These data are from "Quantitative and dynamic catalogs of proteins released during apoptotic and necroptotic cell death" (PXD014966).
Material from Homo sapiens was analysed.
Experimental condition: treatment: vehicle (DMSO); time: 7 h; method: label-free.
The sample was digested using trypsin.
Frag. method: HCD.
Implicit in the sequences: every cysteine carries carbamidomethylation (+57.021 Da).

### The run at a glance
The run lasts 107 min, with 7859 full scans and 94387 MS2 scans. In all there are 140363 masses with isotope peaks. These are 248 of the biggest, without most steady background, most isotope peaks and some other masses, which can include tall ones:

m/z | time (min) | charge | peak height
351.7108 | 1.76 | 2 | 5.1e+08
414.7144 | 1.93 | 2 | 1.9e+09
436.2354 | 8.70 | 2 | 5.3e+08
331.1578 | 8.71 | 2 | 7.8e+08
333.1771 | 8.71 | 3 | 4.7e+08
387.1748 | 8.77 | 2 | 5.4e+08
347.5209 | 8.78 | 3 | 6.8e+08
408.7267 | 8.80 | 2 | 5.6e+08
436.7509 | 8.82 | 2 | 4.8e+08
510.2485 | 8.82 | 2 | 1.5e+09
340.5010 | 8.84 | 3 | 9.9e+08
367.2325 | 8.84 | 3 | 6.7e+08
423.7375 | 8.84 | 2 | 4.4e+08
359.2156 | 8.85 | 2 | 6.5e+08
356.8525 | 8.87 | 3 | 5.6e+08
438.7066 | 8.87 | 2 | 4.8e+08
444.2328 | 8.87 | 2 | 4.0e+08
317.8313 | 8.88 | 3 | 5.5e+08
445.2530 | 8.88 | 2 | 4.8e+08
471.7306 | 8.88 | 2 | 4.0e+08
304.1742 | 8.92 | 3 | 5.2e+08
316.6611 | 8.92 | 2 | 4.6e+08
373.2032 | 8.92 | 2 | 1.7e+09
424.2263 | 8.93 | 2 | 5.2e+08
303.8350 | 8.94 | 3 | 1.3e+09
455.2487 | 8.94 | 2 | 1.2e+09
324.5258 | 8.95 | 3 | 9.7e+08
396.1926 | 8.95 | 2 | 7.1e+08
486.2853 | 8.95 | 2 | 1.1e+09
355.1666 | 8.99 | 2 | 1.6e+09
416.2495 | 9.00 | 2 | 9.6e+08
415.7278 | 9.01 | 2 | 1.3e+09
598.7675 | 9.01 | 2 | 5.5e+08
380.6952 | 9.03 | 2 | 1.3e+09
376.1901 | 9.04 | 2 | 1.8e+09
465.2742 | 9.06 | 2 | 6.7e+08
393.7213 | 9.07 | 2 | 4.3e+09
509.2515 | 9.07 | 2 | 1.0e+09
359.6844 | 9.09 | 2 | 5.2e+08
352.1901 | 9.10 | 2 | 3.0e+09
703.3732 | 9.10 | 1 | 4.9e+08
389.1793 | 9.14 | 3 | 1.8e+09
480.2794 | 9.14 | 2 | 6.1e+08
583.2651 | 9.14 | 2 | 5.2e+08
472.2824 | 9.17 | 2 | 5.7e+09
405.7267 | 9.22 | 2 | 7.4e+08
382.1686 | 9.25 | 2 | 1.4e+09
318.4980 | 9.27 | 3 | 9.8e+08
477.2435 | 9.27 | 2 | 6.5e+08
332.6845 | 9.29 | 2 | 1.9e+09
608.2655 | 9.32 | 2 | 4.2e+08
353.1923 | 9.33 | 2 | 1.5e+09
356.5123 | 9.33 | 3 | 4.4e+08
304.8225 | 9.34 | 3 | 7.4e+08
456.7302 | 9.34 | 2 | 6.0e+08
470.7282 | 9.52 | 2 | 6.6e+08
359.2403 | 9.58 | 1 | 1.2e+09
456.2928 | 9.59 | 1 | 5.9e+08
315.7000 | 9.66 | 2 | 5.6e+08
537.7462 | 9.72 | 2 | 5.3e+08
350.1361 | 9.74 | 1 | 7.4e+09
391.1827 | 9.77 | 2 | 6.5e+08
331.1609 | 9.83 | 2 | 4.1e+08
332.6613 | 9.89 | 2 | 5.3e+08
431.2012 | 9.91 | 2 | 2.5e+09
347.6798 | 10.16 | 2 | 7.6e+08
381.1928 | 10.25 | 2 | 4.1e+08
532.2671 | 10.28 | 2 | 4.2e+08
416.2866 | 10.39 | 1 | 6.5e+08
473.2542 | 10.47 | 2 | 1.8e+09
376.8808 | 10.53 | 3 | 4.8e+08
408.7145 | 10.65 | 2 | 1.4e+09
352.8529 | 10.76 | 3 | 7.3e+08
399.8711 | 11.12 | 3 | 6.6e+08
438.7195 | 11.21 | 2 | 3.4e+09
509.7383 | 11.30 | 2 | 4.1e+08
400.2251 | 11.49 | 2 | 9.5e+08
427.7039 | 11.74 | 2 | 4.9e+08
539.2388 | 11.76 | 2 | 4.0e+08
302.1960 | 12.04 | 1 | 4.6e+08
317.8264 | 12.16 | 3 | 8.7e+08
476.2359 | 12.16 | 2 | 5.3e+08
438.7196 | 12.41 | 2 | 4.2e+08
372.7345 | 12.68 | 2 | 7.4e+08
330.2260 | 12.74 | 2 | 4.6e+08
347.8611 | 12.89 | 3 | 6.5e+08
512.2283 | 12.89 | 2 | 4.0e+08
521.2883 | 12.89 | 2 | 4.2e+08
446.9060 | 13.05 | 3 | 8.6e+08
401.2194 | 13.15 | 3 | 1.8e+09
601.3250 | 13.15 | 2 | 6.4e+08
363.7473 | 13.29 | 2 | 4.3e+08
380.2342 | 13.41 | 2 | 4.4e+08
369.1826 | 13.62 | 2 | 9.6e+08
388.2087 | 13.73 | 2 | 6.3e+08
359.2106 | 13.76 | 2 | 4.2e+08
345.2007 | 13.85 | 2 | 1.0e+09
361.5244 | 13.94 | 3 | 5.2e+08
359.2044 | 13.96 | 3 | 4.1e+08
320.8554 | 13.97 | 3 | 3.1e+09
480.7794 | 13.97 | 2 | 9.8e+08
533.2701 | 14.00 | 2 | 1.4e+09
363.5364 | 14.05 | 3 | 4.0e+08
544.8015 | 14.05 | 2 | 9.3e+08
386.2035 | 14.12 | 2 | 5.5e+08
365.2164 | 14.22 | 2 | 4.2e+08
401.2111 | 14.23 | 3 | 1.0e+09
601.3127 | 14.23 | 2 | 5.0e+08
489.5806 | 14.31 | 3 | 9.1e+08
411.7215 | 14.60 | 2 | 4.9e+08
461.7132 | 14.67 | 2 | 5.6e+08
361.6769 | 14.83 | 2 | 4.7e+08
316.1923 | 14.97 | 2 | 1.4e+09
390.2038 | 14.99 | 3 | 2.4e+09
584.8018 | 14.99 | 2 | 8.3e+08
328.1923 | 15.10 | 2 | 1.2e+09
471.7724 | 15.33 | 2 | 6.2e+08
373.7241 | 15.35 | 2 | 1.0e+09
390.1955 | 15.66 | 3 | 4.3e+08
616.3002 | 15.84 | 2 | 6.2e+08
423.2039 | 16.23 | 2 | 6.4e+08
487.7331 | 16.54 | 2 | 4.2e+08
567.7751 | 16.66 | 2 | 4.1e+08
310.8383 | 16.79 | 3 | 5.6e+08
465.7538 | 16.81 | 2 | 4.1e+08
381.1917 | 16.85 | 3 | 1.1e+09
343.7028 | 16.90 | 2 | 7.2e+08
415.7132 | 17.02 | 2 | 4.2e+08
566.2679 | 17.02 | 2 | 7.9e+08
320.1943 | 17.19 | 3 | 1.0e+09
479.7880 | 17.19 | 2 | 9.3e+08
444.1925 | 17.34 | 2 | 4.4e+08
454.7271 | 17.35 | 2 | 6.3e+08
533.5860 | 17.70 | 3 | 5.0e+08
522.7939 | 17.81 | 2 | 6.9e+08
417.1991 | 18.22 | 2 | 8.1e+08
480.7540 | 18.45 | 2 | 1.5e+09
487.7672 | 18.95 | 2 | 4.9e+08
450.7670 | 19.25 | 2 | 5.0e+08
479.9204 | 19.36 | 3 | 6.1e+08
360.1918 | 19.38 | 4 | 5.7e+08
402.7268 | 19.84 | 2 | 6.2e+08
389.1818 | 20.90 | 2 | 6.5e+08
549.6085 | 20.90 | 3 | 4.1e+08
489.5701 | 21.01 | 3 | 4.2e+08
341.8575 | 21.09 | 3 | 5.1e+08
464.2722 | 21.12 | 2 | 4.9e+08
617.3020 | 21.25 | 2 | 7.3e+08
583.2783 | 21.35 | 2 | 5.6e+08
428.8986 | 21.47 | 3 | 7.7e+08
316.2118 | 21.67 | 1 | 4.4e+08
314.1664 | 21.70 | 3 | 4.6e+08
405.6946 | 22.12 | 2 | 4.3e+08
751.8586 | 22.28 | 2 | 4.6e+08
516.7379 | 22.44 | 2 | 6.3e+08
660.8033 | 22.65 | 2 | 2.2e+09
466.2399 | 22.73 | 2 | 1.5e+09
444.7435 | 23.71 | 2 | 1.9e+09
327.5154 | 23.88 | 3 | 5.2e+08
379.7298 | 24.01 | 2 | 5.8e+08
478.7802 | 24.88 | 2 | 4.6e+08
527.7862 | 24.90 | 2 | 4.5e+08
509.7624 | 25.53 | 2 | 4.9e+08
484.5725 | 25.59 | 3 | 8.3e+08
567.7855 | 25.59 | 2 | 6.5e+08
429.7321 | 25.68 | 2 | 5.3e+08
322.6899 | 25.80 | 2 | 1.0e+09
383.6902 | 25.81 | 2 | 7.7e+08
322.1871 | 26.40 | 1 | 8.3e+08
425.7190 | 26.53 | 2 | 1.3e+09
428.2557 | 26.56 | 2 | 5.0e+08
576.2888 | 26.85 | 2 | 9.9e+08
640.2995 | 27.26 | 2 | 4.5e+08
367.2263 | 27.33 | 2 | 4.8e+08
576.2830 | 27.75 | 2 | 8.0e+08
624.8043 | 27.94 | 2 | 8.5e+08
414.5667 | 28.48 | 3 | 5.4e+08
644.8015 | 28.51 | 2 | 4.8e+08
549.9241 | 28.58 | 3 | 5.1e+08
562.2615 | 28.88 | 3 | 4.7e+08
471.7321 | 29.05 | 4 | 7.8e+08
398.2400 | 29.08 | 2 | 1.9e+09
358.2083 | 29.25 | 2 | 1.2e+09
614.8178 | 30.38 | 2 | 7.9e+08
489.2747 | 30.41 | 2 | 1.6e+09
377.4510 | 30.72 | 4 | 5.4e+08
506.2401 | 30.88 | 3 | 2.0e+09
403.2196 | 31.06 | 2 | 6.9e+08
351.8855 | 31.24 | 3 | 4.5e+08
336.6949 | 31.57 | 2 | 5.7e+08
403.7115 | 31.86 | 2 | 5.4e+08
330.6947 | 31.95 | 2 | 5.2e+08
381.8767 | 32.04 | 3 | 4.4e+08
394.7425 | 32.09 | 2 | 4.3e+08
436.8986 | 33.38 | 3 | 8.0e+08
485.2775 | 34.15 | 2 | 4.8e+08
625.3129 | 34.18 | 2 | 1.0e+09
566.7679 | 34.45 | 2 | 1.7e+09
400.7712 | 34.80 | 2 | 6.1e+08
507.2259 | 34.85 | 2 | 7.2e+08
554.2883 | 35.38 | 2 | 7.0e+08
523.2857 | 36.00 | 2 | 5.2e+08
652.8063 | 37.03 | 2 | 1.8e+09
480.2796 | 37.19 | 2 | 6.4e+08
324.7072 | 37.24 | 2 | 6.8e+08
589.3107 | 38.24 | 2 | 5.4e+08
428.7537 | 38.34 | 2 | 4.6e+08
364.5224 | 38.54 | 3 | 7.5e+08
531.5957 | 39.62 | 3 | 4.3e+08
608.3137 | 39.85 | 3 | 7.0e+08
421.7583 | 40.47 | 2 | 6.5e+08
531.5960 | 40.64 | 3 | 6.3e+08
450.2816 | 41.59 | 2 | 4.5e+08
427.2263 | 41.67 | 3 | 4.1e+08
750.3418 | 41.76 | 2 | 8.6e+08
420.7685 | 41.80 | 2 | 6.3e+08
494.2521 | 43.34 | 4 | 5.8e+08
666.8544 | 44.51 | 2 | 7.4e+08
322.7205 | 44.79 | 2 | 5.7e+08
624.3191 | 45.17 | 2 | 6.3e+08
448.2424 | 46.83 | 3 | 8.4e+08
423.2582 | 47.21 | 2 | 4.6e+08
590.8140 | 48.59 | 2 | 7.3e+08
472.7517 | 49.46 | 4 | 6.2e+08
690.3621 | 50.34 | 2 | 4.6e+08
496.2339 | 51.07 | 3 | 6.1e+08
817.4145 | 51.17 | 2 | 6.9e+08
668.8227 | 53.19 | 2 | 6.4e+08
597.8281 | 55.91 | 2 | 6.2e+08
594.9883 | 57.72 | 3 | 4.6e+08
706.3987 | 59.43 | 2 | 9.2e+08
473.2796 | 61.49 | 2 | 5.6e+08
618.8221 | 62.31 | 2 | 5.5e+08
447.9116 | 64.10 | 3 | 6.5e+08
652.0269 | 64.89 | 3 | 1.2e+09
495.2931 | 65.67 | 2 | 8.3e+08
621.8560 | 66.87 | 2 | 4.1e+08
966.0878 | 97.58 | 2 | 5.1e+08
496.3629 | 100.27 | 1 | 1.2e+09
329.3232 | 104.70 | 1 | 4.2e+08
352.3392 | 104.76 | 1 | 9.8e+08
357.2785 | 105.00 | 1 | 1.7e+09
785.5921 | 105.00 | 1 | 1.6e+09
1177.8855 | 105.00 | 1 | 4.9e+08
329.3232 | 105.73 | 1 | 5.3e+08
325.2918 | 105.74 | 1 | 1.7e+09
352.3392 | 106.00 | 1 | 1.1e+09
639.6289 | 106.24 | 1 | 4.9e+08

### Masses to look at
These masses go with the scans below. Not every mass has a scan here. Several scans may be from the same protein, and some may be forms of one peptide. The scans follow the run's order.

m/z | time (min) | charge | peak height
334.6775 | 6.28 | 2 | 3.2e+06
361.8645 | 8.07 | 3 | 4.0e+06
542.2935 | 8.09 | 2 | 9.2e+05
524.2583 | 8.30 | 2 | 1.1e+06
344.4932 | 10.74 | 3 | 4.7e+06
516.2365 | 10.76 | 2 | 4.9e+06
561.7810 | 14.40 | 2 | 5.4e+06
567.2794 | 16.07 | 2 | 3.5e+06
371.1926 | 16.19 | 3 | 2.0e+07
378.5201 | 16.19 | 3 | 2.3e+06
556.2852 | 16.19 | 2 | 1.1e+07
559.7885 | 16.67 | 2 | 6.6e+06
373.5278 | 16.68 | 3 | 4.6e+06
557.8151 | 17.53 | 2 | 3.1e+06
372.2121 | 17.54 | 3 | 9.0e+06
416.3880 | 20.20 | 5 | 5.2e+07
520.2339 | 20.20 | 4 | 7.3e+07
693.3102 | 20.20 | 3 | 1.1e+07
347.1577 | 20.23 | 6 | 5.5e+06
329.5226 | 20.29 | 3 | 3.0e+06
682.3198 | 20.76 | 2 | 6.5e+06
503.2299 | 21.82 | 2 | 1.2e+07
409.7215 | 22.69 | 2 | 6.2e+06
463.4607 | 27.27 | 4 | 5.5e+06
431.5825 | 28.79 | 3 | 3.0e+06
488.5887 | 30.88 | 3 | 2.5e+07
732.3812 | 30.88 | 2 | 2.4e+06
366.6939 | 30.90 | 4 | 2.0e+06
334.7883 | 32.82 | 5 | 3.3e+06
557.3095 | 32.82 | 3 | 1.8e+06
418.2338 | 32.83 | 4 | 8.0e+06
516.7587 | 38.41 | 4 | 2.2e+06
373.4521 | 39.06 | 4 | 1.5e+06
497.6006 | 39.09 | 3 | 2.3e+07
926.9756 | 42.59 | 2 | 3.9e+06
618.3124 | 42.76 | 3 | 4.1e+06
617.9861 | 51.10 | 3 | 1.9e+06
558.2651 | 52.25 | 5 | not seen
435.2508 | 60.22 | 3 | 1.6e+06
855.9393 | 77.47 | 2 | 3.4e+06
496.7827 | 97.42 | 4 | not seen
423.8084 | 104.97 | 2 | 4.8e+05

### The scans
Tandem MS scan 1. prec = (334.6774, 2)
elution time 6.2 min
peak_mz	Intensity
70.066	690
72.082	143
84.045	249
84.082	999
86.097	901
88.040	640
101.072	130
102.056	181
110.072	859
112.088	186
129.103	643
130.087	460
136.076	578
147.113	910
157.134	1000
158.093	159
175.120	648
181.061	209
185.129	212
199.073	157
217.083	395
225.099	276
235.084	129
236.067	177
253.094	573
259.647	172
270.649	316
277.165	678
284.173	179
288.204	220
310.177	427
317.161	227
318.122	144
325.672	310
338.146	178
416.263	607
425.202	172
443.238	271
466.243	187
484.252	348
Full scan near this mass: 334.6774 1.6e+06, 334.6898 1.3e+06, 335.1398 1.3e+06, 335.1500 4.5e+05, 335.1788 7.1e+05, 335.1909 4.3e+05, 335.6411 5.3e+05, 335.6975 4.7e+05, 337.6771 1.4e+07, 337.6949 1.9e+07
Potential peptides:
1) GAPPGNR [very likely]
From: SAFB-like transcription modulator (SLTM, Q9NWH9)
What each peak is:
70.07,immonium P
101.07,a(2)
112.09,immonium R-17
158.09,y(1)-17
175.12,y(1)
270.65,y(5)^2
325.67,prec-18^2
443.24,y(4)

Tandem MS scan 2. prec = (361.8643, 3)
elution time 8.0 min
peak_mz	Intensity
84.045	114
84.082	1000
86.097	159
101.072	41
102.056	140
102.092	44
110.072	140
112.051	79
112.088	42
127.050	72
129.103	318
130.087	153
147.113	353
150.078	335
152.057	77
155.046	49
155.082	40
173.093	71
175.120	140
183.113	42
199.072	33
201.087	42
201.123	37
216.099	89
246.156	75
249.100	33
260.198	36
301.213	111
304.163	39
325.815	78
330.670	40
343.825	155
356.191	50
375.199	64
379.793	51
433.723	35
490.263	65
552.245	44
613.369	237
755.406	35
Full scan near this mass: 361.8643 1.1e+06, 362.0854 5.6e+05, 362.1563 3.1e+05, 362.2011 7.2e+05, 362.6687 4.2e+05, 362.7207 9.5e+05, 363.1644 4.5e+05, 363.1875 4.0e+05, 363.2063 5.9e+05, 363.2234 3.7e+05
Potential peptides:
1) KAETEQHIK [very likely]
From: Arf-GAP with Rho-GAP domain, ANK repeat and PH domain-containing protein 1 (ARAP1, Q96P48)
What each peak is:
84.05,immonium E-18
84.08,immonium K-17
86.10,immonium L/I
101.07,immonium Q
102.06,immonium E
110.07,immonium H
129.10,y(1)-18
130.09,y(1)-17
147.11,y(1)
183.11,b(2)-17
260.20,y(2)
356.19,prec-17^3
433.72,y(7)-18^2
755.41,y(6)

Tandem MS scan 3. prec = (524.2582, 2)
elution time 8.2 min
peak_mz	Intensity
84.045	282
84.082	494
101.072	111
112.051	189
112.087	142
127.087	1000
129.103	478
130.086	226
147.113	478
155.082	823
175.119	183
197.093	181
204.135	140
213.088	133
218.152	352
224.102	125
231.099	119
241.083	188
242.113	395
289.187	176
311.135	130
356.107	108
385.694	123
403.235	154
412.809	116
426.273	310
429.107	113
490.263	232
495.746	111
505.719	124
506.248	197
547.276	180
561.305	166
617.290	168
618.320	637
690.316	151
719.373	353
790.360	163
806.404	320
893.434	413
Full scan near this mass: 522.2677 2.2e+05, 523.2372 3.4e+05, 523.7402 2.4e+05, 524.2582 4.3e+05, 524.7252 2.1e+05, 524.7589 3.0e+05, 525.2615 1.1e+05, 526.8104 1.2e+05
Potential peptides:
1) GPSSTGASGQAK [near certain]
From: SAFB-like transcription modulator (SLTM, Q9NWH9)
What each peak is:
84.05,immonium Q-17
84.08,immonium K-17
101.07,immonium Q
127.09,a(2)
129.10,y(1)-18
130.09,y(1)-17
147.11,y(1)
155.08,b(2)
218.15,y(2)
224.10,b(3)-18
242.11,b(3)
311.14,b(4)-18
403.24,y(4)
490.26,y(5)
495.75,y(11)^2
561.31,y(6)
618.32,y(7)
719.37,y(8)
806.40,y(9)
893.43,y(10)

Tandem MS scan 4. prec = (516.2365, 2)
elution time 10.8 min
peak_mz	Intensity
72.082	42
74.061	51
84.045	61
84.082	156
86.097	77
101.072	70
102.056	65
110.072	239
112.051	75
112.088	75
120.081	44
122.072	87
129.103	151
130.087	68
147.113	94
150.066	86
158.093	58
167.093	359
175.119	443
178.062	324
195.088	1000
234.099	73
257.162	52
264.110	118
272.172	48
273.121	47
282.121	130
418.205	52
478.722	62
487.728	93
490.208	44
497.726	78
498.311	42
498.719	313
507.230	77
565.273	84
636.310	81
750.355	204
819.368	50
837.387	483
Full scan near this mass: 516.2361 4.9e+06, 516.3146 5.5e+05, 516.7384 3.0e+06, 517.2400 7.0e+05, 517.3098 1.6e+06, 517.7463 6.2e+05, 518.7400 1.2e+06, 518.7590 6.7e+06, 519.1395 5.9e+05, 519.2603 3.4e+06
Potential peptides:
1) GHSNAFQDR [near certain]
From: Elongin-A (ELOA, Q14241)
What each peak is:
84.05,immonium Q-17
101.07,immonium Q
110.07,immonium H
112.09,immonium R-17
120.08,immonium F
158.09,y(1)-17
167.09,a(2)
175.12,y(1)
195.09,b(2)
264.11,b(3)-18
273.12,y(2)-17
282.12,b(3)
418.21,y(3)
478.72,y(8)-18^2
487.73,y(8)^2
507.23,prec-18^2
565.27,y(4)
636.31,y(5)
750.36,y(6)
837.39,y(7)

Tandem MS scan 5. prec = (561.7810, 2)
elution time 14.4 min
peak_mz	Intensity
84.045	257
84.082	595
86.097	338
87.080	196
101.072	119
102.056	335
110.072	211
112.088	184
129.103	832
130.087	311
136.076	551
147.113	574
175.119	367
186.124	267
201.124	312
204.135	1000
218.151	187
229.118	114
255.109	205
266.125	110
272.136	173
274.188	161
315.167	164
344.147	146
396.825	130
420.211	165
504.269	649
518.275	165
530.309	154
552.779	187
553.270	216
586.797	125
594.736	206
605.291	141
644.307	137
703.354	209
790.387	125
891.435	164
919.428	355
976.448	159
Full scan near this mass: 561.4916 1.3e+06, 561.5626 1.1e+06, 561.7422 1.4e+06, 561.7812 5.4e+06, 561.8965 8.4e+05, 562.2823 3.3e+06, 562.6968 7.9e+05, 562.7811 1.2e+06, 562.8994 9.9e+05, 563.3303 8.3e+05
Potential peptides:
1) DRFVGQSEGK [near certain]
From: SAFB-like transcription modulator (SLTM, Q9NWH9)
What each peak is:
84.05,immonium E-18
84.08,immonium K-17
101.07,immonium Q
102.06,immonium E
112.09,immonium R-17
129.10,y(1)-18
130.09,y(1)-17
147.11,y(1)
186.12,y(2)-18
204.14,y(2)
255.11,b(2)-17
266.13,y(5)-17^2
272.14,b(2)
315.17,y(3)-18
420.21,y(4)
504.27,y(9)^2
518.28,b(4)
552.78,prec-18^2
553.27,prec-17^2
605.29,y(6)
703.35,b(6)
790.39,b(7)
891.44,a(8)
919.43,b(8)
976.45,b(9)

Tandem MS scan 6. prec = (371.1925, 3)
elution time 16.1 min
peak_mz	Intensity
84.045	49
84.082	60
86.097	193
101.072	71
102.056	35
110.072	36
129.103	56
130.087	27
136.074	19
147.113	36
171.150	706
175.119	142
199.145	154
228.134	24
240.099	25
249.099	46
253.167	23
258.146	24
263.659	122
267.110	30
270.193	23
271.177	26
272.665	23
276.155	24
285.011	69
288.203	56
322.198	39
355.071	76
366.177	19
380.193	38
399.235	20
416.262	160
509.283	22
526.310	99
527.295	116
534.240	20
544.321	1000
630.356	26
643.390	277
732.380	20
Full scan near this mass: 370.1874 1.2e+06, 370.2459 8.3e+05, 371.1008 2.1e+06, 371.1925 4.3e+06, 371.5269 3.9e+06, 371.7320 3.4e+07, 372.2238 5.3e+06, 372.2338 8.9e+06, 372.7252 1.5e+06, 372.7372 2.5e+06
Potential peptides:
1) LEHVVEEEK [very likely]
From: Replication factor C subunit 5 (RFC5, P40937)
What each peak is:
84.05,immonium E-18
84.08,immonium K-17
86.10,immonium L/I
102.06,immonium E
110.07,immonium H
129.10,y(1)-18
130.09,y(1)-17
147.11,y(1)
258.15,y(2)-18
276.16,y(2)
380.19,b(3)
534.24,y(4)
732.38,y(6)

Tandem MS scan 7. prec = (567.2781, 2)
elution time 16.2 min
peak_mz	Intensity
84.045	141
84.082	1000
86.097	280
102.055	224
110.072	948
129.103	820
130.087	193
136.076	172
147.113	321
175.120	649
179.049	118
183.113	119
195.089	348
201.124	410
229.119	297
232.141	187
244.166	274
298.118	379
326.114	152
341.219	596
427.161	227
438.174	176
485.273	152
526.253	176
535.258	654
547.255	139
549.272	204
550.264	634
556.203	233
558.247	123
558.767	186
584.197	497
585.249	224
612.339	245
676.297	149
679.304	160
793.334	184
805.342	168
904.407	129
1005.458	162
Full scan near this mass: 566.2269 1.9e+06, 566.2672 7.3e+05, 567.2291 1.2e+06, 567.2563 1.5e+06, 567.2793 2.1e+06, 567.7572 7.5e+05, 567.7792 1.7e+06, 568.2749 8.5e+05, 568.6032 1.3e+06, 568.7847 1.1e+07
Potential peptides:
1) KDDYPSSPPK [near certain]
From: SUMO-conjugating enzyme UBC9 (UBE2I, P63279)
What each peak is:
84.08,immonium K-17
129.10,y(1)-18
130.09,y(1)-17
136.08,immonium Y
147.11,y(1)
244.17,y(2)
341.22,y(3)
558.77,prec-17^2
612.34,y(6)
793.33,b(7)
1005.46,y(9)

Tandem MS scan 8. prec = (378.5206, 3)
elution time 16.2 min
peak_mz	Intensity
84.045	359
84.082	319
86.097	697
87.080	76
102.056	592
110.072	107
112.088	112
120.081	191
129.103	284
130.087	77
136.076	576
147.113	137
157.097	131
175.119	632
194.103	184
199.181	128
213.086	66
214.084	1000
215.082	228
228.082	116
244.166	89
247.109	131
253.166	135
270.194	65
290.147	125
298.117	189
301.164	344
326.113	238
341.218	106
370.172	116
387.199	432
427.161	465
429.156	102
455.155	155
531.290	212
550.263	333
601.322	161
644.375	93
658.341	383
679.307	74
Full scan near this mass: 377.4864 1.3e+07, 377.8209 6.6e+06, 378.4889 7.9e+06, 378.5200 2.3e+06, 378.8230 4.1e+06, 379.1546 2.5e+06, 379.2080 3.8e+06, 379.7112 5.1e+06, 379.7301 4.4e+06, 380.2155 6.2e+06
Same neutral mass as scan 7, at another charge and at about the same time. The peaks in common include scan 7's y(1), y(2) and y(3).
Potential peptides:
1) KDDYPSSPPK [toss-up]
From: SUMO-conjugating enzyme UBC9 (UBE2I, P63279), if the peptide is right
What each peak is:
84.08,immonium K-17
129.10,y(1)-18
130.09,y(1)-17
136.08,immonium Y
147.11,y(1)
244.17,y(2)
341.22,y(3)

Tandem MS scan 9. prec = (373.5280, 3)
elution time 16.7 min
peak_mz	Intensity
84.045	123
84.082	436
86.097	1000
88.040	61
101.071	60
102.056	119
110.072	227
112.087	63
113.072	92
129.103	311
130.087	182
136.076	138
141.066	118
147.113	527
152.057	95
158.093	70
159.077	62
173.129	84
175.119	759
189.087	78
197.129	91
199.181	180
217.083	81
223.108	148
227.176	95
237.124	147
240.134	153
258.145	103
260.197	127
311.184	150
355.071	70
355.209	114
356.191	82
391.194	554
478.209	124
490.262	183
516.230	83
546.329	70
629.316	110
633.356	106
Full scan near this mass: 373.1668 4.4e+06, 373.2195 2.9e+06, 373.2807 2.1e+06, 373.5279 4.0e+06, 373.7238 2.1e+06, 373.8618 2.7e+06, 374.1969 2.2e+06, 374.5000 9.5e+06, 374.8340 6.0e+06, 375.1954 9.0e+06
Potential peptides:
1) KEEELVSER [near certain]
From: ATP-binding cassette sub-family D member 1 (ABCD1, P33897)
What each peak is:
84.05,immonium E-18
84.08,immonium K-17
86.10,immonium L/I
102.06,immonium E
112.09,immonium R-17
158.09,y(1)-17
175.12,y(1)
189.09,internal-SE-28
217.08,internal-SE
237.12,y(4)-17^2
240.13,b(2)-18
258.15,b(2)
391.19,y(3)
490.26,y(4)
516.23,b(4)
629.32,b(5)

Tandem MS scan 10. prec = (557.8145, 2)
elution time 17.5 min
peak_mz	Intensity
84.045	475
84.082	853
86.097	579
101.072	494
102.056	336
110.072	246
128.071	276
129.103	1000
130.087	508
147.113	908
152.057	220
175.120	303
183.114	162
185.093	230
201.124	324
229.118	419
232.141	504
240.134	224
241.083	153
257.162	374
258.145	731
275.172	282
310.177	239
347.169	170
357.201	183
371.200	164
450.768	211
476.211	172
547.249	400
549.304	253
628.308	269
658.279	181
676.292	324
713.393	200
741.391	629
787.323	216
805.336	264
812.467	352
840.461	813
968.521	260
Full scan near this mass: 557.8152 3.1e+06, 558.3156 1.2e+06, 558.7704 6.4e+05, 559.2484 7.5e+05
Potential peptides:
1) VDREQLVQK [near certain]
From: 14-3-3 protein gamma (YWHAG, P61981)
What each peak is:
84.05,immonium E-18
84.08,immonium K-17
86.10,immonium L/I
101.07,immonium Q
102.06,immonium E
129.10,y(1)-18
130.09,y(1)-17
147.11,y(1)
257.16,y(2)-18
258.15,y(2)-17
275.17,y(2)
450.77,y(7)^2
549.30,prec-17^2
628.31,b(5)
713.39,a(6)
741.39,b(6)
812.47,a(7)
840.46,b(7)
968.52,b(8)

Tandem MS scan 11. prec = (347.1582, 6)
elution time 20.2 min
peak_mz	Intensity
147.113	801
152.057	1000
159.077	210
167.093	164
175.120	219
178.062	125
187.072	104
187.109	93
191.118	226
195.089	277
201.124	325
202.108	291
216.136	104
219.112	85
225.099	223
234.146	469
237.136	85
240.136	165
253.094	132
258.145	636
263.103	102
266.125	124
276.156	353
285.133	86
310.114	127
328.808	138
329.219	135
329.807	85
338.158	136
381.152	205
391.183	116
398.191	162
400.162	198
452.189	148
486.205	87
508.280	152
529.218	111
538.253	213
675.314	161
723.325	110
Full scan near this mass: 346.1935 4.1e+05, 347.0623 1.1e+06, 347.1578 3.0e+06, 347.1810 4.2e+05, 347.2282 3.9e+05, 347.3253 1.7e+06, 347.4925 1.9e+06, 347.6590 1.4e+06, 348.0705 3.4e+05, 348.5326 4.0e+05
Potential peptides:
1) FAAGHDAEGSHSHVHFDEK [very likely]
From: Adipose-secreted signaling protein (ADISSP, Q9GZN8)
What each peak is:
147.11,y(1)
191.12,a(2)
219.11,b(2)
258.15,y(2)-18
266.13,internal-AGH
276.16,y(2)
310.11,internal-GHD
338.16,y(5)^2
381.15,internal-AGHD
391.18,y(3)
400.16,internal-HFD
538.25,y(4)
675.31,y(5)

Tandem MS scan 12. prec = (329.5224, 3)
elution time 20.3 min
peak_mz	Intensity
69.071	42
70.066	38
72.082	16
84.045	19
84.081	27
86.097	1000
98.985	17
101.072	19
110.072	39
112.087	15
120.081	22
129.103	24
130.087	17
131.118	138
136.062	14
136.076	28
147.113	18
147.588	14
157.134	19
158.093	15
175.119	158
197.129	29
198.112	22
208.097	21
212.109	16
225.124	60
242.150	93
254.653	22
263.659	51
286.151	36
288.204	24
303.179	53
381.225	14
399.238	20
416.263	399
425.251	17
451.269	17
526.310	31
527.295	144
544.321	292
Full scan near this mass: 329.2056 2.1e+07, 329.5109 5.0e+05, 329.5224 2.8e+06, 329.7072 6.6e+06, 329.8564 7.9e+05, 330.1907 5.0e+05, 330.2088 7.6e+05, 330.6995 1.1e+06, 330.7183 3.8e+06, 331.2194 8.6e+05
Potential peptides:
1) HRELYLR [near certain]
From: Very-long-chain (3R)-3-hydroxyacyl-CoA dehydratase 3 (HACD3, Q9P035)
What each peak is:
84.05,immonium E-18
86.10,immonium L/I
110.07,immonium H
112.09,immonium R-17
136.08,immonium Y
147.59,b(2)^2
158.09,y(1)-17
175.12,y(1)
212.11,b(3)^2
286.15,internal-RE
288.20,y(2)
381.23,internal-REL-18
399.24,internal-REL
425.25,y(6)^2
451.27,y(3)

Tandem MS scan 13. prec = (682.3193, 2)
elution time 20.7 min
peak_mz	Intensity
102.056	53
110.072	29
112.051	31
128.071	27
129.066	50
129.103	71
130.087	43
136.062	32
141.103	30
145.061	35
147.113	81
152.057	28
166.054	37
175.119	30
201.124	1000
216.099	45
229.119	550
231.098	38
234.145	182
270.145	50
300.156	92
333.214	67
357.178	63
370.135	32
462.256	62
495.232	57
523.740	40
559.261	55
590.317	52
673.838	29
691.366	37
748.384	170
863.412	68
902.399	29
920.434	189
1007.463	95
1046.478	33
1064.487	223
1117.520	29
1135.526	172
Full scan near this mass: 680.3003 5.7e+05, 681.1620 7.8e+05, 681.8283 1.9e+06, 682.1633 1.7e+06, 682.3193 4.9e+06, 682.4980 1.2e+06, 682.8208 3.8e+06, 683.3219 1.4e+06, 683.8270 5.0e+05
Potential peptides:
1) DIAGSGDGTQEVSK [near certain]
From: SAFB-like transcription modulator (SLTM, Q9NWH9)
What each peak is:
102.06,immonium E
129.07,internal-AG
129.10,y(1)-18
130.09,y(1)-17
145.06,internal-GS
147.11,y(1)
201.12,a(2)
216.10,internal-AGS
229.12,b(2)
234.15,y(2)
300.16,b(3)
333.21,y(3)
357.18,b(4)
462.26,y(4)
495.23,y(10)-18^2
523.74,y(11)-18^2
559.26,y(12)-18^2
590.32,y(5)
691.37,y(6)
748.38,y(7)
863.41,y(8)
920.43,y(9)
1007.46,y(10)
1046.48,y(11)-18
1064.49,y(11)
1117.52,y(12)-18
1135.53,y(12)

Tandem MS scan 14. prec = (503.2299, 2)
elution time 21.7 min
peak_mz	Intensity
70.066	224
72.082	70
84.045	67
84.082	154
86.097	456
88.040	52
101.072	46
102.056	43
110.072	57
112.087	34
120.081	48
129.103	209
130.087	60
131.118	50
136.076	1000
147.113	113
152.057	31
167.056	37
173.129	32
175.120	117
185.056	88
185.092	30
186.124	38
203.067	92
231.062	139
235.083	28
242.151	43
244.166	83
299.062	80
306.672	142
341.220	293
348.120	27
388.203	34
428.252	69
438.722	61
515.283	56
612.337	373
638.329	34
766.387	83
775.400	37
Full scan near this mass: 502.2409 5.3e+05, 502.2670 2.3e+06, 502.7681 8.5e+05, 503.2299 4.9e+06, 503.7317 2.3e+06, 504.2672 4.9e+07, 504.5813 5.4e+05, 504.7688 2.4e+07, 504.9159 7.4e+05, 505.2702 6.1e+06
Relative to scan 7, the neutral mass is about 128.10 Da lighter. The peaks in common include that scan's y(1), y(2), y(3) and y(6).
Potential peptides:
1) DDYPSSPPK [near certain]
From: SUMO-conjugating enzyme UBC9 (UBE2I, P63279)
What each peak is:
70.07,immonium P
84.08,immonium K-17
88.04,a(1)
129.10,y(1)-18
130.09,y(1)-17
136.08,immonium Y
147.11,y(1)
185.09,internal-PS
203.07,a(2)
231.06,b(2)
244.17,y(2)
306.67,y(6)^2
341.22,y(3)
388.20,y(7)^2
428.25,y(4)
515.28,y(5)
612.34,y(6)
775.40,y(7)

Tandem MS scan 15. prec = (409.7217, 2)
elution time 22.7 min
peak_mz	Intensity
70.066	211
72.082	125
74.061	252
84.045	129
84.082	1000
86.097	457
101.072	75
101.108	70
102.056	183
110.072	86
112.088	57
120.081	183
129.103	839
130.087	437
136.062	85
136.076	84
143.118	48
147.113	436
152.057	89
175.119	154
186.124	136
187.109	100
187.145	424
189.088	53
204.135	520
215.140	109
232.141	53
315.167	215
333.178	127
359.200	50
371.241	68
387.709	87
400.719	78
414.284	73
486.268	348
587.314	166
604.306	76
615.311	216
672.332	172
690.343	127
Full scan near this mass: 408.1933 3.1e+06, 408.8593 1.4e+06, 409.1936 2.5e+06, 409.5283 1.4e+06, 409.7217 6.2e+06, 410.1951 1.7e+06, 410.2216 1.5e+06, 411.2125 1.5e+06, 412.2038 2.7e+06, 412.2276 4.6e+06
Potential peptides:
1) TLRDEGK [near certain]
From: Eukaryotic peptide chain release factor GTP-binding subunit ERF3A (GSPT1, P15170) (or a close relative)
What each peak is:
74.06,a(1)
84.05,immonium E-18
84.08,immonium K-17
86.10,immonium L/I
101.11,immonium K
102.06,immonium E
112.09,immonium R-17
129.10,y(1)-18
130.09,y(1)-17
147.11,y(1)
186.12,y(2)-18
187.11,y(2)-17
187.15,a(2)
204.14,y(2)
215.14,b(2)
315.17,y(3)-18
333.18,y(3)
359.20,y(6)^2
371.24,b(3)
400.72,prec-18^2
486.27,b(4)
587.31,a(5)
604.31,y(5)
615.31,b(5)
672.33,b(6)

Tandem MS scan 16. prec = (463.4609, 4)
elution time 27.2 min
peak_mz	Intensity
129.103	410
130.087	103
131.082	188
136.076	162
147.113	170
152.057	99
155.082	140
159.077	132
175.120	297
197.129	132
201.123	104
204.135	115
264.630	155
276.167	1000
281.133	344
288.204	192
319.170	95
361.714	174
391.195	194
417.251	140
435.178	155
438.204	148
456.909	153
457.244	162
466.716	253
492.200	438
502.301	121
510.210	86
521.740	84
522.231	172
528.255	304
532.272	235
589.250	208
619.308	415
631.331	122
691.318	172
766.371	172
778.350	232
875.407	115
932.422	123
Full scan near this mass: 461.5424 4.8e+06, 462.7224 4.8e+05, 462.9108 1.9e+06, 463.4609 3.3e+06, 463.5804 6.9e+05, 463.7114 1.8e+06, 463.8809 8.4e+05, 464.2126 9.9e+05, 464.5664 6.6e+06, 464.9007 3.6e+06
Potential peptides:
1) EWHGPPSQGPSYHDTR [near certain]
From: SAFB-like transcription modulator (SLTM, Q9NWH9)
What each peak is:
136.08,immonium Y
155.08,internal-GP
175.12,y(1)
264.63,y(4)^2
276.17,y(2)
391.20,y(3)
435.18,b(3)-18
438.20,y(7)^2
466.72,y(8)^2
492.20,b(4)-18
510.21,b(4)
521.74,y(9)-18^2
522.23,y(9)-17^2
528.26,y(4)
589.25,b(5)-18
691.32,y(5)
778.35,y(6)
875.41,y(7)
932.42,y(8)

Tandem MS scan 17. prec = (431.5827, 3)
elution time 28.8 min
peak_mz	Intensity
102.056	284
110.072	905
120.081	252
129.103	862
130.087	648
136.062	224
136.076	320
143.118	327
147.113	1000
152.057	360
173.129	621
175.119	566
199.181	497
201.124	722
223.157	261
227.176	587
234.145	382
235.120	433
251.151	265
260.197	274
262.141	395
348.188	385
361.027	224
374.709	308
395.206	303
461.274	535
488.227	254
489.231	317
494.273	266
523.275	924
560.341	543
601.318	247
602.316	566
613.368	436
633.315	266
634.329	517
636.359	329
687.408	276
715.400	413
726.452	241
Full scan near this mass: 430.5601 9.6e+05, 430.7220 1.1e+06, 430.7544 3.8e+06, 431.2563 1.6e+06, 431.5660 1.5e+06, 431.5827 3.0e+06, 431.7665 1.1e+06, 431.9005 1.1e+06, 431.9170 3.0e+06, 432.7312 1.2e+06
Potential peptides:
1) VPHTQAVVLNSK [near certain]
From: Phosphatidylinositol 4-kinase beta (PI4KB, Q9UBF8)
What each peak is:
110.07,immonium H
129.10,y(1)-18
130.09,y(1)-17
147.11,y(1)
234.15,y(2)
348.19,y(3)
461.27,y(4)
560.34,y(5)
634.33,b(6)

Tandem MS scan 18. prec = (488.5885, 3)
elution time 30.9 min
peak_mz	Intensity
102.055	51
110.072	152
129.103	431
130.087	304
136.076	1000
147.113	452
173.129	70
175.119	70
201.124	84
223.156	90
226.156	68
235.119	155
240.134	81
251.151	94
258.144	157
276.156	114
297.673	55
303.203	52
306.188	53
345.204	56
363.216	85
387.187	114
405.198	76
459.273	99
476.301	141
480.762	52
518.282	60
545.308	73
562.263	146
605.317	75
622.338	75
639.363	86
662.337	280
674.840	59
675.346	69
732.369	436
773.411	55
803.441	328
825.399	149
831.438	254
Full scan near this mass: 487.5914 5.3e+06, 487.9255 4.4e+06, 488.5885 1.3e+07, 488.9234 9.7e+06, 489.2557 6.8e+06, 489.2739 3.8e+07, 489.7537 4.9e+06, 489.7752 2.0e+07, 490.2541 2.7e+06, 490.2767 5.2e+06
Potential peptides:
1) KPHIYYGSLEEK [near certain]
From: U4/U6 small nuclear ribonucleoprotein Prp4 (PRPF4, O43172)
What each peak is:
102.06,immonium E
110.07,immonium H
129.10,y(1)-18
130.09,y(1)-17
136.08,immonium Y
147.11,y(1)
173.13,internal-SL-28
201.12,internal-SL
223.16,internal-HI-28
226.16,b(2)
235.12,internal-PH
251.15,internal-HI
258.14,y(2)-18
276.16,y(2)
345.20,b(3)-18
363.22,b(3)
387.19,y(3)-18
405.20,y(3)
459.27,b(4)-17
476.30,b(4)
518.28,y(4)
605.32,y(5)
622.34,b(5)-17
639.36,b(5)
662.34,y(6)
825.40,y(7)
Looks chimeric with: RFEELGVK (2+, m/z 489.27): y(3) 303.20, b(4) 562.26, b(5) 675.35, b(6) 732.37, b(7) 831.44

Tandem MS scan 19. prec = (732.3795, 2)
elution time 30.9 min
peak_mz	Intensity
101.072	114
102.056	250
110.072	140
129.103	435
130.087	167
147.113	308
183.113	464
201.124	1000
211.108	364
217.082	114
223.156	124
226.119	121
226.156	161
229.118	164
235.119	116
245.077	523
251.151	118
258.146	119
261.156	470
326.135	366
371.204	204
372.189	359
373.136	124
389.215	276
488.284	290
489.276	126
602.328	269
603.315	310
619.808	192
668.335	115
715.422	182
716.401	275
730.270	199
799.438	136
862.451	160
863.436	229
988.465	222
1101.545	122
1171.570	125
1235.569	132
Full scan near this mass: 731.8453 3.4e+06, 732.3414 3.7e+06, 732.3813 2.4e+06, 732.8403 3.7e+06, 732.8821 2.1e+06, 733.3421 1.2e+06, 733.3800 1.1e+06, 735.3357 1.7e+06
Potential peptides:
1) KPHIYYGSLEEK [very likely]
From: U4/U6 small nuclear ribonucleoprotein Prp4 (PRPF4, O43172)
What each peak is:
102.06,immonium E
110.07,immonium H
129.10,y(1)-18
130.09,y(1)-17
147.11,y(1)
226.16,b(2)
258.15,y(2)-18
619.81,y(10)^2
668.34,y(11)^2
988.47,y(8)
1101.55,y(9)
Looks chimeric with: EVDEQM(+15.99)LNVQNK (2+, m/z 731.84): b(2) 229.12, y(2) 261.16, y(3) 389.22, y(4) 488.28, y(5) 602.33, y(7) 862.45

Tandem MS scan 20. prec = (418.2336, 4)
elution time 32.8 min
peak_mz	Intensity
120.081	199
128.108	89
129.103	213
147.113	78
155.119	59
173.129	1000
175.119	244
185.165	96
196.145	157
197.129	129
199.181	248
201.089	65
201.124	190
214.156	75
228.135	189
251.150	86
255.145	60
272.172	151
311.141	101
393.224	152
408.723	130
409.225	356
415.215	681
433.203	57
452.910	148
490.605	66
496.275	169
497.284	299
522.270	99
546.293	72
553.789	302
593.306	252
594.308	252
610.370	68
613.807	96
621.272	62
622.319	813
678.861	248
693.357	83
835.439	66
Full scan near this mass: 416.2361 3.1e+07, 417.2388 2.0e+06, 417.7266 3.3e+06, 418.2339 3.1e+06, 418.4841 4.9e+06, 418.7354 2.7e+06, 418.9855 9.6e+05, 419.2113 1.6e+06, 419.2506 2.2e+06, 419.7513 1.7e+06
Potential peptides:
1) TVIIHDRPDITHPR [near certain]
From: SAFB-like transcription modulator (SLTM, Q9NWH9)
What each peak is:
173.13,a(2)
175.12,y(1)
201.12,b(2)
251.15,internal-IH
255.15,y(2)-17
272.17,y(2)
415.22,y(10)^3
452.91,y(11)^3
490.61,y(12)^3
496.28,y(8)^2
553.79,y(9)^2
613.81,y(10)-17^2
622.32,y(10)^2
678.86,y(11)^2
835.44,y(7)

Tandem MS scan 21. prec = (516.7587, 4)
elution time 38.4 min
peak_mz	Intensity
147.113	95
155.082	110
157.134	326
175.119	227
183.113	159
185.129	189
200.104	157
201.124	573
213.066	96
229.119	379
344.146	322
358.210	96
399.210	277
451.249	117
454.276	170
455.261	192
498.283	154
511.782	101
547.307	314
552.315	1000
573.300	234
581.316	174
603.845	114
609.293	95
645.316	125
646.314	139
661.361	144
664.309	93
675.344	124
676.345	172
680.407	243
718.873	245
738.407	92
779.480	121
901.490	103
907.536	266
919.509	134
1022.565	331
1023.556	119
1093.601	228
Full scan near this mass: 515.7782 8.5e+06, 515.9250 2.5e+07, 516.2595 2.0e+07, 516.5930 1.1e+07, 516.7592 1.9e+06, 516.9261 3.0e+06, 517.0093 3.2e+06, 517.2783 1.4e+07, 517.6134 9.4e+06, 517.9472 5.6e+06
Potential peptides:
1) HRDGGEALVSPDGTVTEAPR [toss-up]
From: Adenosylhomocysteinase 3 (AHCYL2, Q96HN2), if the peptide is right
What each peak is:
175.12,y(1)
573.30,y(5)
609.29,b(12)-17^2
646.31,b(13)^2
Looks chimeric with: IDDIADGAVKPPPNK (3+, m/z 517.28): y(1) 147.11, b(2) 229.12, b(3) 344.15, y(3) 358.21, y(4) 455.26, y(5) 552.32, y(6) 680.41, y(7) 779.48, y(9) 907.54, y(10) 1022.57, y(11) 1093.60

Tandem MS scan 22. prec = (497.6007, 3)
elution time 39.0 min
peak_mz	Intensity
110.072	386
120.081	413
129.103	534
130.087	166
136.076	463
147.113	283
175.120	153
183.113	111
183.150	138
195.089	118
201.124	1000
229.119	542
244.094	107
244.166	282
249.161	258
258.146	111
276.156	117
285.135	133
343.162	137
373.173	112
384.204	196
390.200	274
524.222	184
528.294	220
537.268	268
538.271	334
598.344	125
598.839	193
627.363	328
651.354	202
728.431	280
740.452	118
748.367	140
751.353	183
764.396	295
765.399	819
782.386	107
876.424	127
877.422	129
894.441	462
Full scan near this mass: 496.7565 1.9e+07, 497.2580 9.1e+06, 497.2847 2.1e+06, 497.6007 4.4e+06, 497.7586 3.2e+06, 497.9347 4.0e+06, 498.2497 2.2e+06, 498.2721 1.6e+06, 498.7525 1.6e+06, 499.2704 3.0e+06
Potential peptides:
1) GHNTNVGAIVFHPK [near certain]
From: U4/U6 small nuclear ribonucleoprotein Prp4 (PRPF4, O43172)
What each peak is:
110.07,immonium H
120.08,immonium F
129.10,y(1)-18
130.09,y(1)-17
147.11,y(1)
195.09,b(2)
244.17,y(2)
384.20,internal-VFH
524.22,b(5)
528.29,y(4)
627.36,y(5)
740.45,y(6)
751.35,b(8)
Looks chimeric with: VENLFNEK (2+, m/z 496.76): b(2) 229.12, y(2) 276.16, b(3) 343.16, y(3) 390.20, y(4) 537.27, y(6) 764.40

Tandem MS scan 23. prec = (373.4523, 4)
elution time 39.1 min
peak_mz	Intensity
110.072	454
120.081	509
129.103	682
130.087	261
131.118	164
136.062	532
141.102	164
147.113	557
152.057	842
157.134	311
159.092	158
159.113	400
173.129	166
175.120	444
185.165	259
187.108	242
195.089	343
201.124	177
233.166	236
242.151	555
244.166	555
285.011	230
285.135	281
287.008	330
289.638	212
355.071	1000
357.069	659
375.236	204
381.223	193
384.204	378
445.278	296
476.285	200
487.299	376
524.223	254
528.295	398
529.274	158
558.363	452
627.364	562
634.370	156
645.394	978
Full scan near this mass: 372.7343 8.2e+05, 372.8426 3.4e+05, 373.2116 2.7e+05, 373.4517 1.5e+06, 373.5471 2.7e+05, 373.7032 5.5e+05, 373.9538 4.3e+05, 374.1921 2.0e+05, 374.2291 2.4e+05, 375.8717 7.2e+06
The same neutral mass as scan 22, in a different charge state and at about the same time. Recurring here: that scan's b(2), b(5), y(1), y(2), y(4) and y(5).
Potential peptides:
1) GHNTNVGAIVFHPK [near certain]
From: U4/U6 small nuclear ribonucleoprotein Prp4 (PRPF4, O43172)
What each peak is:
110.07,immonium H
120.08,immonium F
129.10,y(1)-18
130.09,y(1)-17
147.11,y(1)
195.09,b(2)
242.15,internal-GAI
244.17,y(2)
381.22,y(3)
384.20,internal-VFH
524.22,b(5)
528.30,y(4)
627.36,y(5)

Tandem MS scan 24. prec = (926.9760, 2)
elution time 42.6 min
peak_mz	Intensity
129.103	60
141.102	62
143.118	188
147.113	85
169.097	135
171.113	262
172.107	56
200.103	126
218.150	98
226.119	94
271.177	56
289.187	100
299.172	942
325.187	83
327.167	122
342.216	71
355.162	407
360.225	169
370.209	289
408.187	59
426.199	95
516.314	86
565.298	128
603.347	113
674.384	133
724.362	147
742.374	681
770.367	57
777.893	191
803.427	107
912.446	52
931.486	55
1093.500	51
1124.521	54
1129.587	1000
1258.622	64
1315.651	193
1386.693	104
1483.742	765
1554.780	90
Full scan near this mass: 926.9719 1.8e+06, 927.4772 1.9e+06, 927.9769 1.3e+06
Potential peptides:
1) GLQAPAGEPTQEASGVAAAK [near certain]
From: ATP-binding cassette sub-family D member 1 (ABCD1, P33897)
What each peak is:
129.10,y(1)-18
141.10,internal-AP-28
143.12,a(2)
147.11,y(1)
169.10,internal-AP
171.11,b(2)
172.11,internal-QA-28
200.10,internal-QA
218.15,y(2)
226.12,internal-PAG
271.18,a(3)
289.19,y(3)
299.17,b(3)
327.17,internal-PTQ
342.22,y(4)-18
355.16,internal-PAGE
360.23,y(4)
370.21,b(4)
516.31,y(6)
565.30,y(12)^2
603.35,y(7)
674.38,y(8)
724.36,b(8)
742.37,y(16)^2
777.89,y(17)^2
803.43,y(9)
931.49,y(10)
1129.59,y(12)
1258.62,y(13)
1315.65,y(14)
1386.69,y(15)
1483.74,y(16)
1554.78,y(17)

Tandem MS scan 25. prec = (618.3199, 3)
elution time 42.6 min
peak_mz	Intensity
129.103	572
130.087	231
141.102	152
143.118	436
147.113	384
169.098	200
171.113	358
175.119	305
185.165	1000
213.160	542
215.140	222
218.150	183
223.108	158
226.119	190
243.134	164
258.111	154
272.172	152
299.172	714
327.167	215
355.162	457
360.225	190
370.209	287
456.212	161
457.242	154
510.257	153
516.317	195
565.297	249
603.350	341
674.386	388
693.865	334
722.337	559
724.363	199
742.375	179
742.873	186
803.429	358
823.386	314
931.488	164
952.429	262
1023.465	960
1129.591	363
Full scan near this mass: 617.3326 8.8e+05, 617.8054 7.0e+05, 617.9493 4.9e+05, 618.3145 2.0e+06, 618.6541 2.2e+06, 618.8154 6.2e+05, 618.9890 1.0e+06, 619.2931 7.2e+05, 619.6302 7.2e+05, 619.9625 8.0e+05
Same neutral mass as scan 24, in a different charge state and at about the same time. The peaks in common include that scan's y(6), y(7), y(8), y(9), y(10), y(12), y(12)^2 and y(16)^2.
Potential peptides:
1) GLQAPAGEPTQEASGVAAAK [near certain]
From: ATP-binding cassette sub-family D member 1 (ABCD1, P33897)
What each peak is:
129.10,y(1)-18
130.09,y(1)-17
141.10,internal-AP-28
143.12,a(2)
147.11,y(1)
169.10,internal-AP
171.11,b(2)
218.15,y(2)
226.12,internal-PAG
258.11,internal-QE
299.17,b(3)
327.17,internal-PTQ
355.16,internal-PAGE
360.23,y(4)
370.21,b(4)
456.21,internal-EPTQ
457.24,y(10)-18^2
516.32,y(6)
565.30,y(12)^2
603.35,y(7)
674.39,y(8)
724.36,b(8)
742.38,y(16)^2
742.87,y(16)^2 13C
803.43,y(9)
931.49,y(10)
1129.59,y(12)

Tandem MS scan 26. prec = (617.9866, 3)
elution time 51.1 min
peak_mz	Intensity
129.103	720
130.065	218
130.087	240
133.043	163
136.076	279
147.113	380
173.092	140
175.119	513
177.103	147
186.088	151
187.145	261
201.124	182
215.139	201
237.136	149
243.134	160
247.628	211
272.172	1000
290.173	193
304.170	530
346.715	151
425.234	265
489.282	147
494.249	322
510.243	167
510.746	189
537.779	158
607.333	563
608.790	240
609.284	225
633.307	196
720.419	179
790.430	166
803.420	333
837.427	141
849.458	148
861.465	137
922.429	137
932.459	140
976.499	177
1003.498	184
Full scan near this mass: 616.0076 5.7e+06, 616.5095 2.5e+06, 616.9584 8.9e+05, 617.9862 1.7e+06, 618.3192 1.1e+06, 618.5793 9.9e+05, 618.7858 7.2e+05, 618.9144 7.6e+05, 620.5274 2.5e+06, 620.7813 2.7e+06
Potential peptides:
1) RAHELIEAEGIEDIEK [near certain]
From: SAFB-like transcription modulator (SLTM, Q9NWH9)
What each peak is:
129.10,y(1)-18
130.09,y(1)-17
147.11,y(1)
247.63,b(4)^2
304.17,b(5)^2
425.23,b(7)^2
494.25,b(4)
607.33,b(5)
633.31,y(5)
720.42,b(6)
803.42,y(7)
849.46,b(7)
932.46,y(8)
1003.50,y(9)

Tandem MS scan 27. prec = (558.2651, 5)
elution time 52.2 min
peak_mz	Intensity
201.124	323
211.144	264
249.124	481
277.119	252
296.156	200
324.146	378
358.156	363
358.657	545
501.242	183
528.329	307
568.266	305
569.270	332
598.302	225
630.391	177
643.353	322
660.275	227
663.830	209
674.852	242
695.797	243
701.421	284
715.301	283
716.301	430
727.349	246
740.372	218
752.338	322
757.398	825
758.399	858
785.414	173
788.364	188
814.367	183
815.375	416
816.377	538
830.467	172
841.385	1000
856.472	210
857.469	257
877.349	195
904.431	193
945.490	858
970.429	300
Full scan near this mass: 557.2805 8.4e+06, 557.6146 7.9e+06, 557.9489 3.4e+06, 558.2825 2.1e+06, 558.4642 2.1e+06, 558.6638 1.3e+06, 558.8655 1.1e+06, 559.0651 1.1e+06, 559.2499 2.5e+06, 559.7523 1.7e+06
Potential peptides: unknown

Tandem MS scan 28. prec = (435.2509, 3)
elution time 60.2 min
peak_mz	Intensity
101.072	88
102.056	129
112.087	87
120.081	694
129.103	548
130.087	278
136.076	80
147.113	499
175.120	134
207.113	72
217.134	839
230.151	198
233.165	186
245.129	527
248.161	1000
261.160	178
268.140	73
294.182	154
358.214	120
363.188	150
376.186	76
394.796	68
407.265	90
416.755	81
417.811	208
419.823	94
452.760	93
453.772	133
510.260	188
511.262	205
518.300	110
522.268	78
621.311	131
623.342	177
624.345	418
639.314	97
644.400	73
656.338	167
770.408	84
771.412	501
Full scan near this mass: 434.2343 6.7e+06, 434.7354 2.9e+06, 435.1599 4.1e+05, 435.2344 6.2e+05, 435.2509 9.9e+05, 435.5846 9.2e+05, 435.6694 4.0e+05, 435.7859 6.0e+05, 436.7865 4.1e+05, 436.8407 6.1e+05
Potential peptides:
1) QRLEELQLFK [very likely]
From: Pseudouridylate synthase 7 homolog (PUS7, Q96PZ0)
What each peak is:
101.07,a(1)
102.06,immonium E
112.09,immonium R-17
120.08,immonium F
129.10,y(1)-18
130.09,y(1)-17
147.11,y(1)
268.14,b(2)-17
294.18,y(2)
407.27,y(3)
510.26,b(4)-17
518.30,y(4)-17
639.31,b(5)-17
656.34,b(5)

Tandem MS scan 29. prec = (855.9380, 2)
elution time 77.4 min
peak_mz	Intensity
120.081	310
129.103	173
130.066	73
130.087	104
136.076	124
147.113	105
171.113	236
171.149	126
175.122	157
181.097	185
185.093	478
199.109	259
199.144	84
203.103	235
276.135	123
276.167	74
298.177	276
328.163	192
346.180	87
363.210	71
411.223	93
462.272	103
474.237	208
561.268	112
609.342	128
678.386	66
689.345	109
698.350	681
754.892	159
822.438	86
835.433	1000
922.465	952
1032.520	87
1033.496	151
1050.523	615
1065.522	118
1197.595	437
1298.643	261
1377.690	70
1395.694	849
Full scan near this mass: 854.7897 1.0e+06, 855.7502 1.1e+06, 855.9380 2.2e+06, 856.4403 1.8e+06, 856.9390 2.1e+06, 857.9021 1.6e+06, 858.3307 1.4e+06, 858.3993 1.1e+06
Potential peptides:
1) TTLPTFQSPEFSVTR [near certain]
From: Sorting nexin-5 (SNX5, Q9Y5X3)
What each peak is:
120.08,immonium F
171.11,internal-PT-28
175.12,y(1)
181.10,internal-PT-18
185.09,b(2)-18
199.11,internal-PT
203.10,b(2)
276.14,internal-FQ
276.17,y(2)
298.18,b(3)-18
346.18,internal-PTF
462.27,y(4)
474.24,internal-PTFQ
561.27,internal-PTFQS
609.34,y(5)
689.35,y(12)-18^2
698.35,y(12)^2
754.89,y(13)^2
835.43,y(7)
922.47,y(8)
1032.52,y(9)-18
1033.50,y(9)-17
1050.52,y(9)
1197.60,y(10)
1298.64,y(11)
1377.69,y(12)-18
1395.69,y(12)

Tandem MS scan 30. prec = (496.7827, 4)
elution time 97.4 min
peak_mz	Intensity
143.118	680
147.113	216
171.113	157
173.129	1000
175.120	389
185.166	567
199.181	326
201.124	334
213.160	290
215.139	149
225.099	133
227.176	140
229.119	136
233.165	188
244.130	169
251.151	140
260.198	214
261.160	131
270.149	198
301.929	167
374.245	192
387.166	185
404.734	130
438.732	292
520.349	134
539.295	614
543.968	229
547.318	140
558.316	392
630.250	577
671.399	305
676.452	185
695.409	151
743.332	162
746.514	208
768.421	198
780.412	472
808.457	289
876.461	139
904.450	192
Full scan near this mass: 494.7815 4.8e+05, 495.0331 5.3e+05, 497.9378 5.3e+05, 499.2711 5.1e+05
Potential peptides:
1) GLALHDILTEIHLFVHR [very likely]
From: Replication factor C subunit 5 (RFC5, P40937)
What each peak is:
143.12,a(2)
171.11,b(2)
175.12,y(1)
404.73,y(6)^2
543.97,y(13)^3
558.32,y(4)
671.40,y(5)
808.46,y(6)

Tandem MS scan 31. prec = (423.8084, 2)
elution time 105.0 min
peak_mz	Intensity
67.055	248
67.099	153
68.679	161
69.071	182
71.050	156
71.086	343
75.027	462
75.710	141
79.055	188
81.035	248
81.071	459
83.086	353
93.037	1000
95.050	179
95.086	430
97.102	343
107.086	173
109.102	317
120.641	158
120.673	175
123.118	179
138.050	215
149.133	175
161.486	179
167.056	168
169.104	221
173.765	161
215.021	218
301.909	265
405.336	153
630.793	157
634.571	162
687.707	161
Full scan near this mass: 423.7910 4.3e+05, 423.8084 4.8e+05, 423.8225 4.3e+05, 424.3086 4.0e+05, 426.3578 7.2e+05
Potential peptides: unknown

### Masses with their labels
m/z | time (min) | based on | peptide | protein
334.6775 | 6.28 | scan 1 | GAPPGNR | SLTM
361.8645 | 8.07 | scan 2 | KAETEQHIK | ARAP1
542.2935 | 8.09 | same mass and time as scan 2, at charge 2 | KAETEQHIK | ARAP1
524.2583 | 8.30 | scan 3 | GPSSTGASGQAK | SLTM
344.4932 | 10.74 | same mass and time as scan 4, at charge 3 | GHSNAFQDR | ELOA
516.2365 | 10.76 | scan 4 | GHSNAFQDR | ELOA
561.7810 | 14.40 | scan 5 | DRFVGQSEGK | SLTM
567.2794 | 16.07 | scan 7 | KDDYPSSPPK | UBE2I
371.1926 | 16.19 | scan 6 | LEHVVEEEK | RFC5
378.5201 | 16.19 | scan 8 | KDDYPSSPPK (uncertain) | UBE2I, if the peptide is right
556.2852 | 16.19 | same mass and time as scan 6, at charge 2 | LEHVVEEEK | RFC5
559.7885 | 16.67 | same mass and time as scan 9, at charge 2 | KEEELVSER | ABCD1
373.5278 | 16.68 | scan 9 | KEEELVSER | ABCD1
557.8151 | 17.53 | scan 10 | VDREQLVQK | YWHAG
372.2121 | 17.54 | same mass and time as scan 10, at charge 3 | VDREQLVQK | YWHAG
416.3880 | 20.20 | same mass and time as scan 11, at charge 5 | FAAGHDAEGSHSHVHFDEK | ADISSP
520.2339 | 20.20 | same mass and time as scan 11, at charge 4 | FAAGHDAEGSHSHVHFDEK | ADISSP
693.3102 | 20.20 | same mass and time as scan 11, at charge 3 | FAAGHDAEGSHSHVHFDEK | ADISSP
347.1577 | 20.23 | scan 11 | FAAGHDAEGSHSHVHFDEK | ADISSP
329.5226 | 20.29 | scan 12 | HRELYLR | HACD3
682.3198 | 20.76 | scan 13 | DIAGSGDGTQEVSK | SLTM
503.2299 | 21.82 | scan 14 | DDYPSSPPK | UBE2I
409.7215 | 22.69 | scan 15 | TLRDEGK | GSPT1 (or a close relative)
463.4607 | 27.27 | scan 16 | EWHGPPSQGPSYHDTR | SLTM
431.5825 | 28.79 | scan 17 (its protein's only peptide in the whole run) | VPHTQAVVLNSK | PI4KB (rests on one peptide)
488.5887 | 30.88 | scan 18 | KPHIYYGSLEEK | PRPF4
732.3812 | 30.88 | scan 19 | KPHIYYGSLEEK | PRPF4
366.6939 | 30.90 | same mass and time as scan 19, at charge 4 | KPHIYYGSLEEK | PRPF4
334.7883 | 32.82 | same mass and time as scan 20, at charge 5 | TVIIHDRPDITHPR | SLTM
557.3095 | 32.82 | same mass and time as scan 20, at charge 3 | TVIIHDRPDITHPR | SLTM
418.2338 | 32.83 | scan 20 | TVIIHDRPDITHPR | SLTM
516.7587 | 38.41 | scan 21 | HRDGGEALVSPDGTVTEAPR (uncertain) | AHCYL2, if the peptide is right
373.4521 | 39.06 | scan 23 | GHNTNVGAIVFHPK | PRPF4
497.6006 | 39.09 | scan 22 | GHNTNVGAIVFHPK | PRPF4
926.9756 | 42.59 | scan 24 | GLQAPAGEPTQEASGVAAAK | ABCD1
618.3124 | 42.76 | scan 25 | GLQAPAGEPTQEASGVAAAK | ABCD1
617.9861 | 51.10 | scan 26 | RAHELIEAEGIEDIEK | SLTM
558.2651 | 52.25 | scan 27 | unknown | -
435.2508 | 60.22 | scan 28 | QRLEELQLFK | PUS7
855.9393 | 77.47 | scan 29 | TTLPTFQSPEFSVTR | SNX5
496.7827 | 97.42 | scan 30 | GLALHDILTEIHLFVHR | RFC5
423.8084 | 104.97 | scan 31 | unknown | -

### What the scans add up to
- Scans 1, 3, 5, 13, 16, 20 and 26: 7 peptides of SAFB-like transcription modulator (SLTM, Q9NWH9). These scans cover residues 150-165, 197-210, 341-352, 794-803, 855-868, 915-921 and 967-982 of its 1034 residues.
- Scans 6 and 30: 2 peptides of Replication factor C subunit 5 (RFC5, P40937). These scans cover residues 186-194 and 274-290 of its 340 residues.
- Scans 7 and 14: 2 peptides of SUMO-conjugating enzyme UBC9 (UBE2I, P63279). These scans cover residues 65-74 of its 158 residues. Scan 8 may belong here too.
- Scans 9, 24 and 25: 2 peptides of ATP-binding cassette sub-family D member 1 (ABCD1, P33897). These scans cover residues 45-64 and 373-381 of its 745 residues.
- Scans 18, 19, 22 and 23: 2 peptides of U4/U6 small nuclear ribonucleoprotein Prp4 (PRPF4, O43172). These scans cover residues 27-38 and 271-284 of its 522 residues.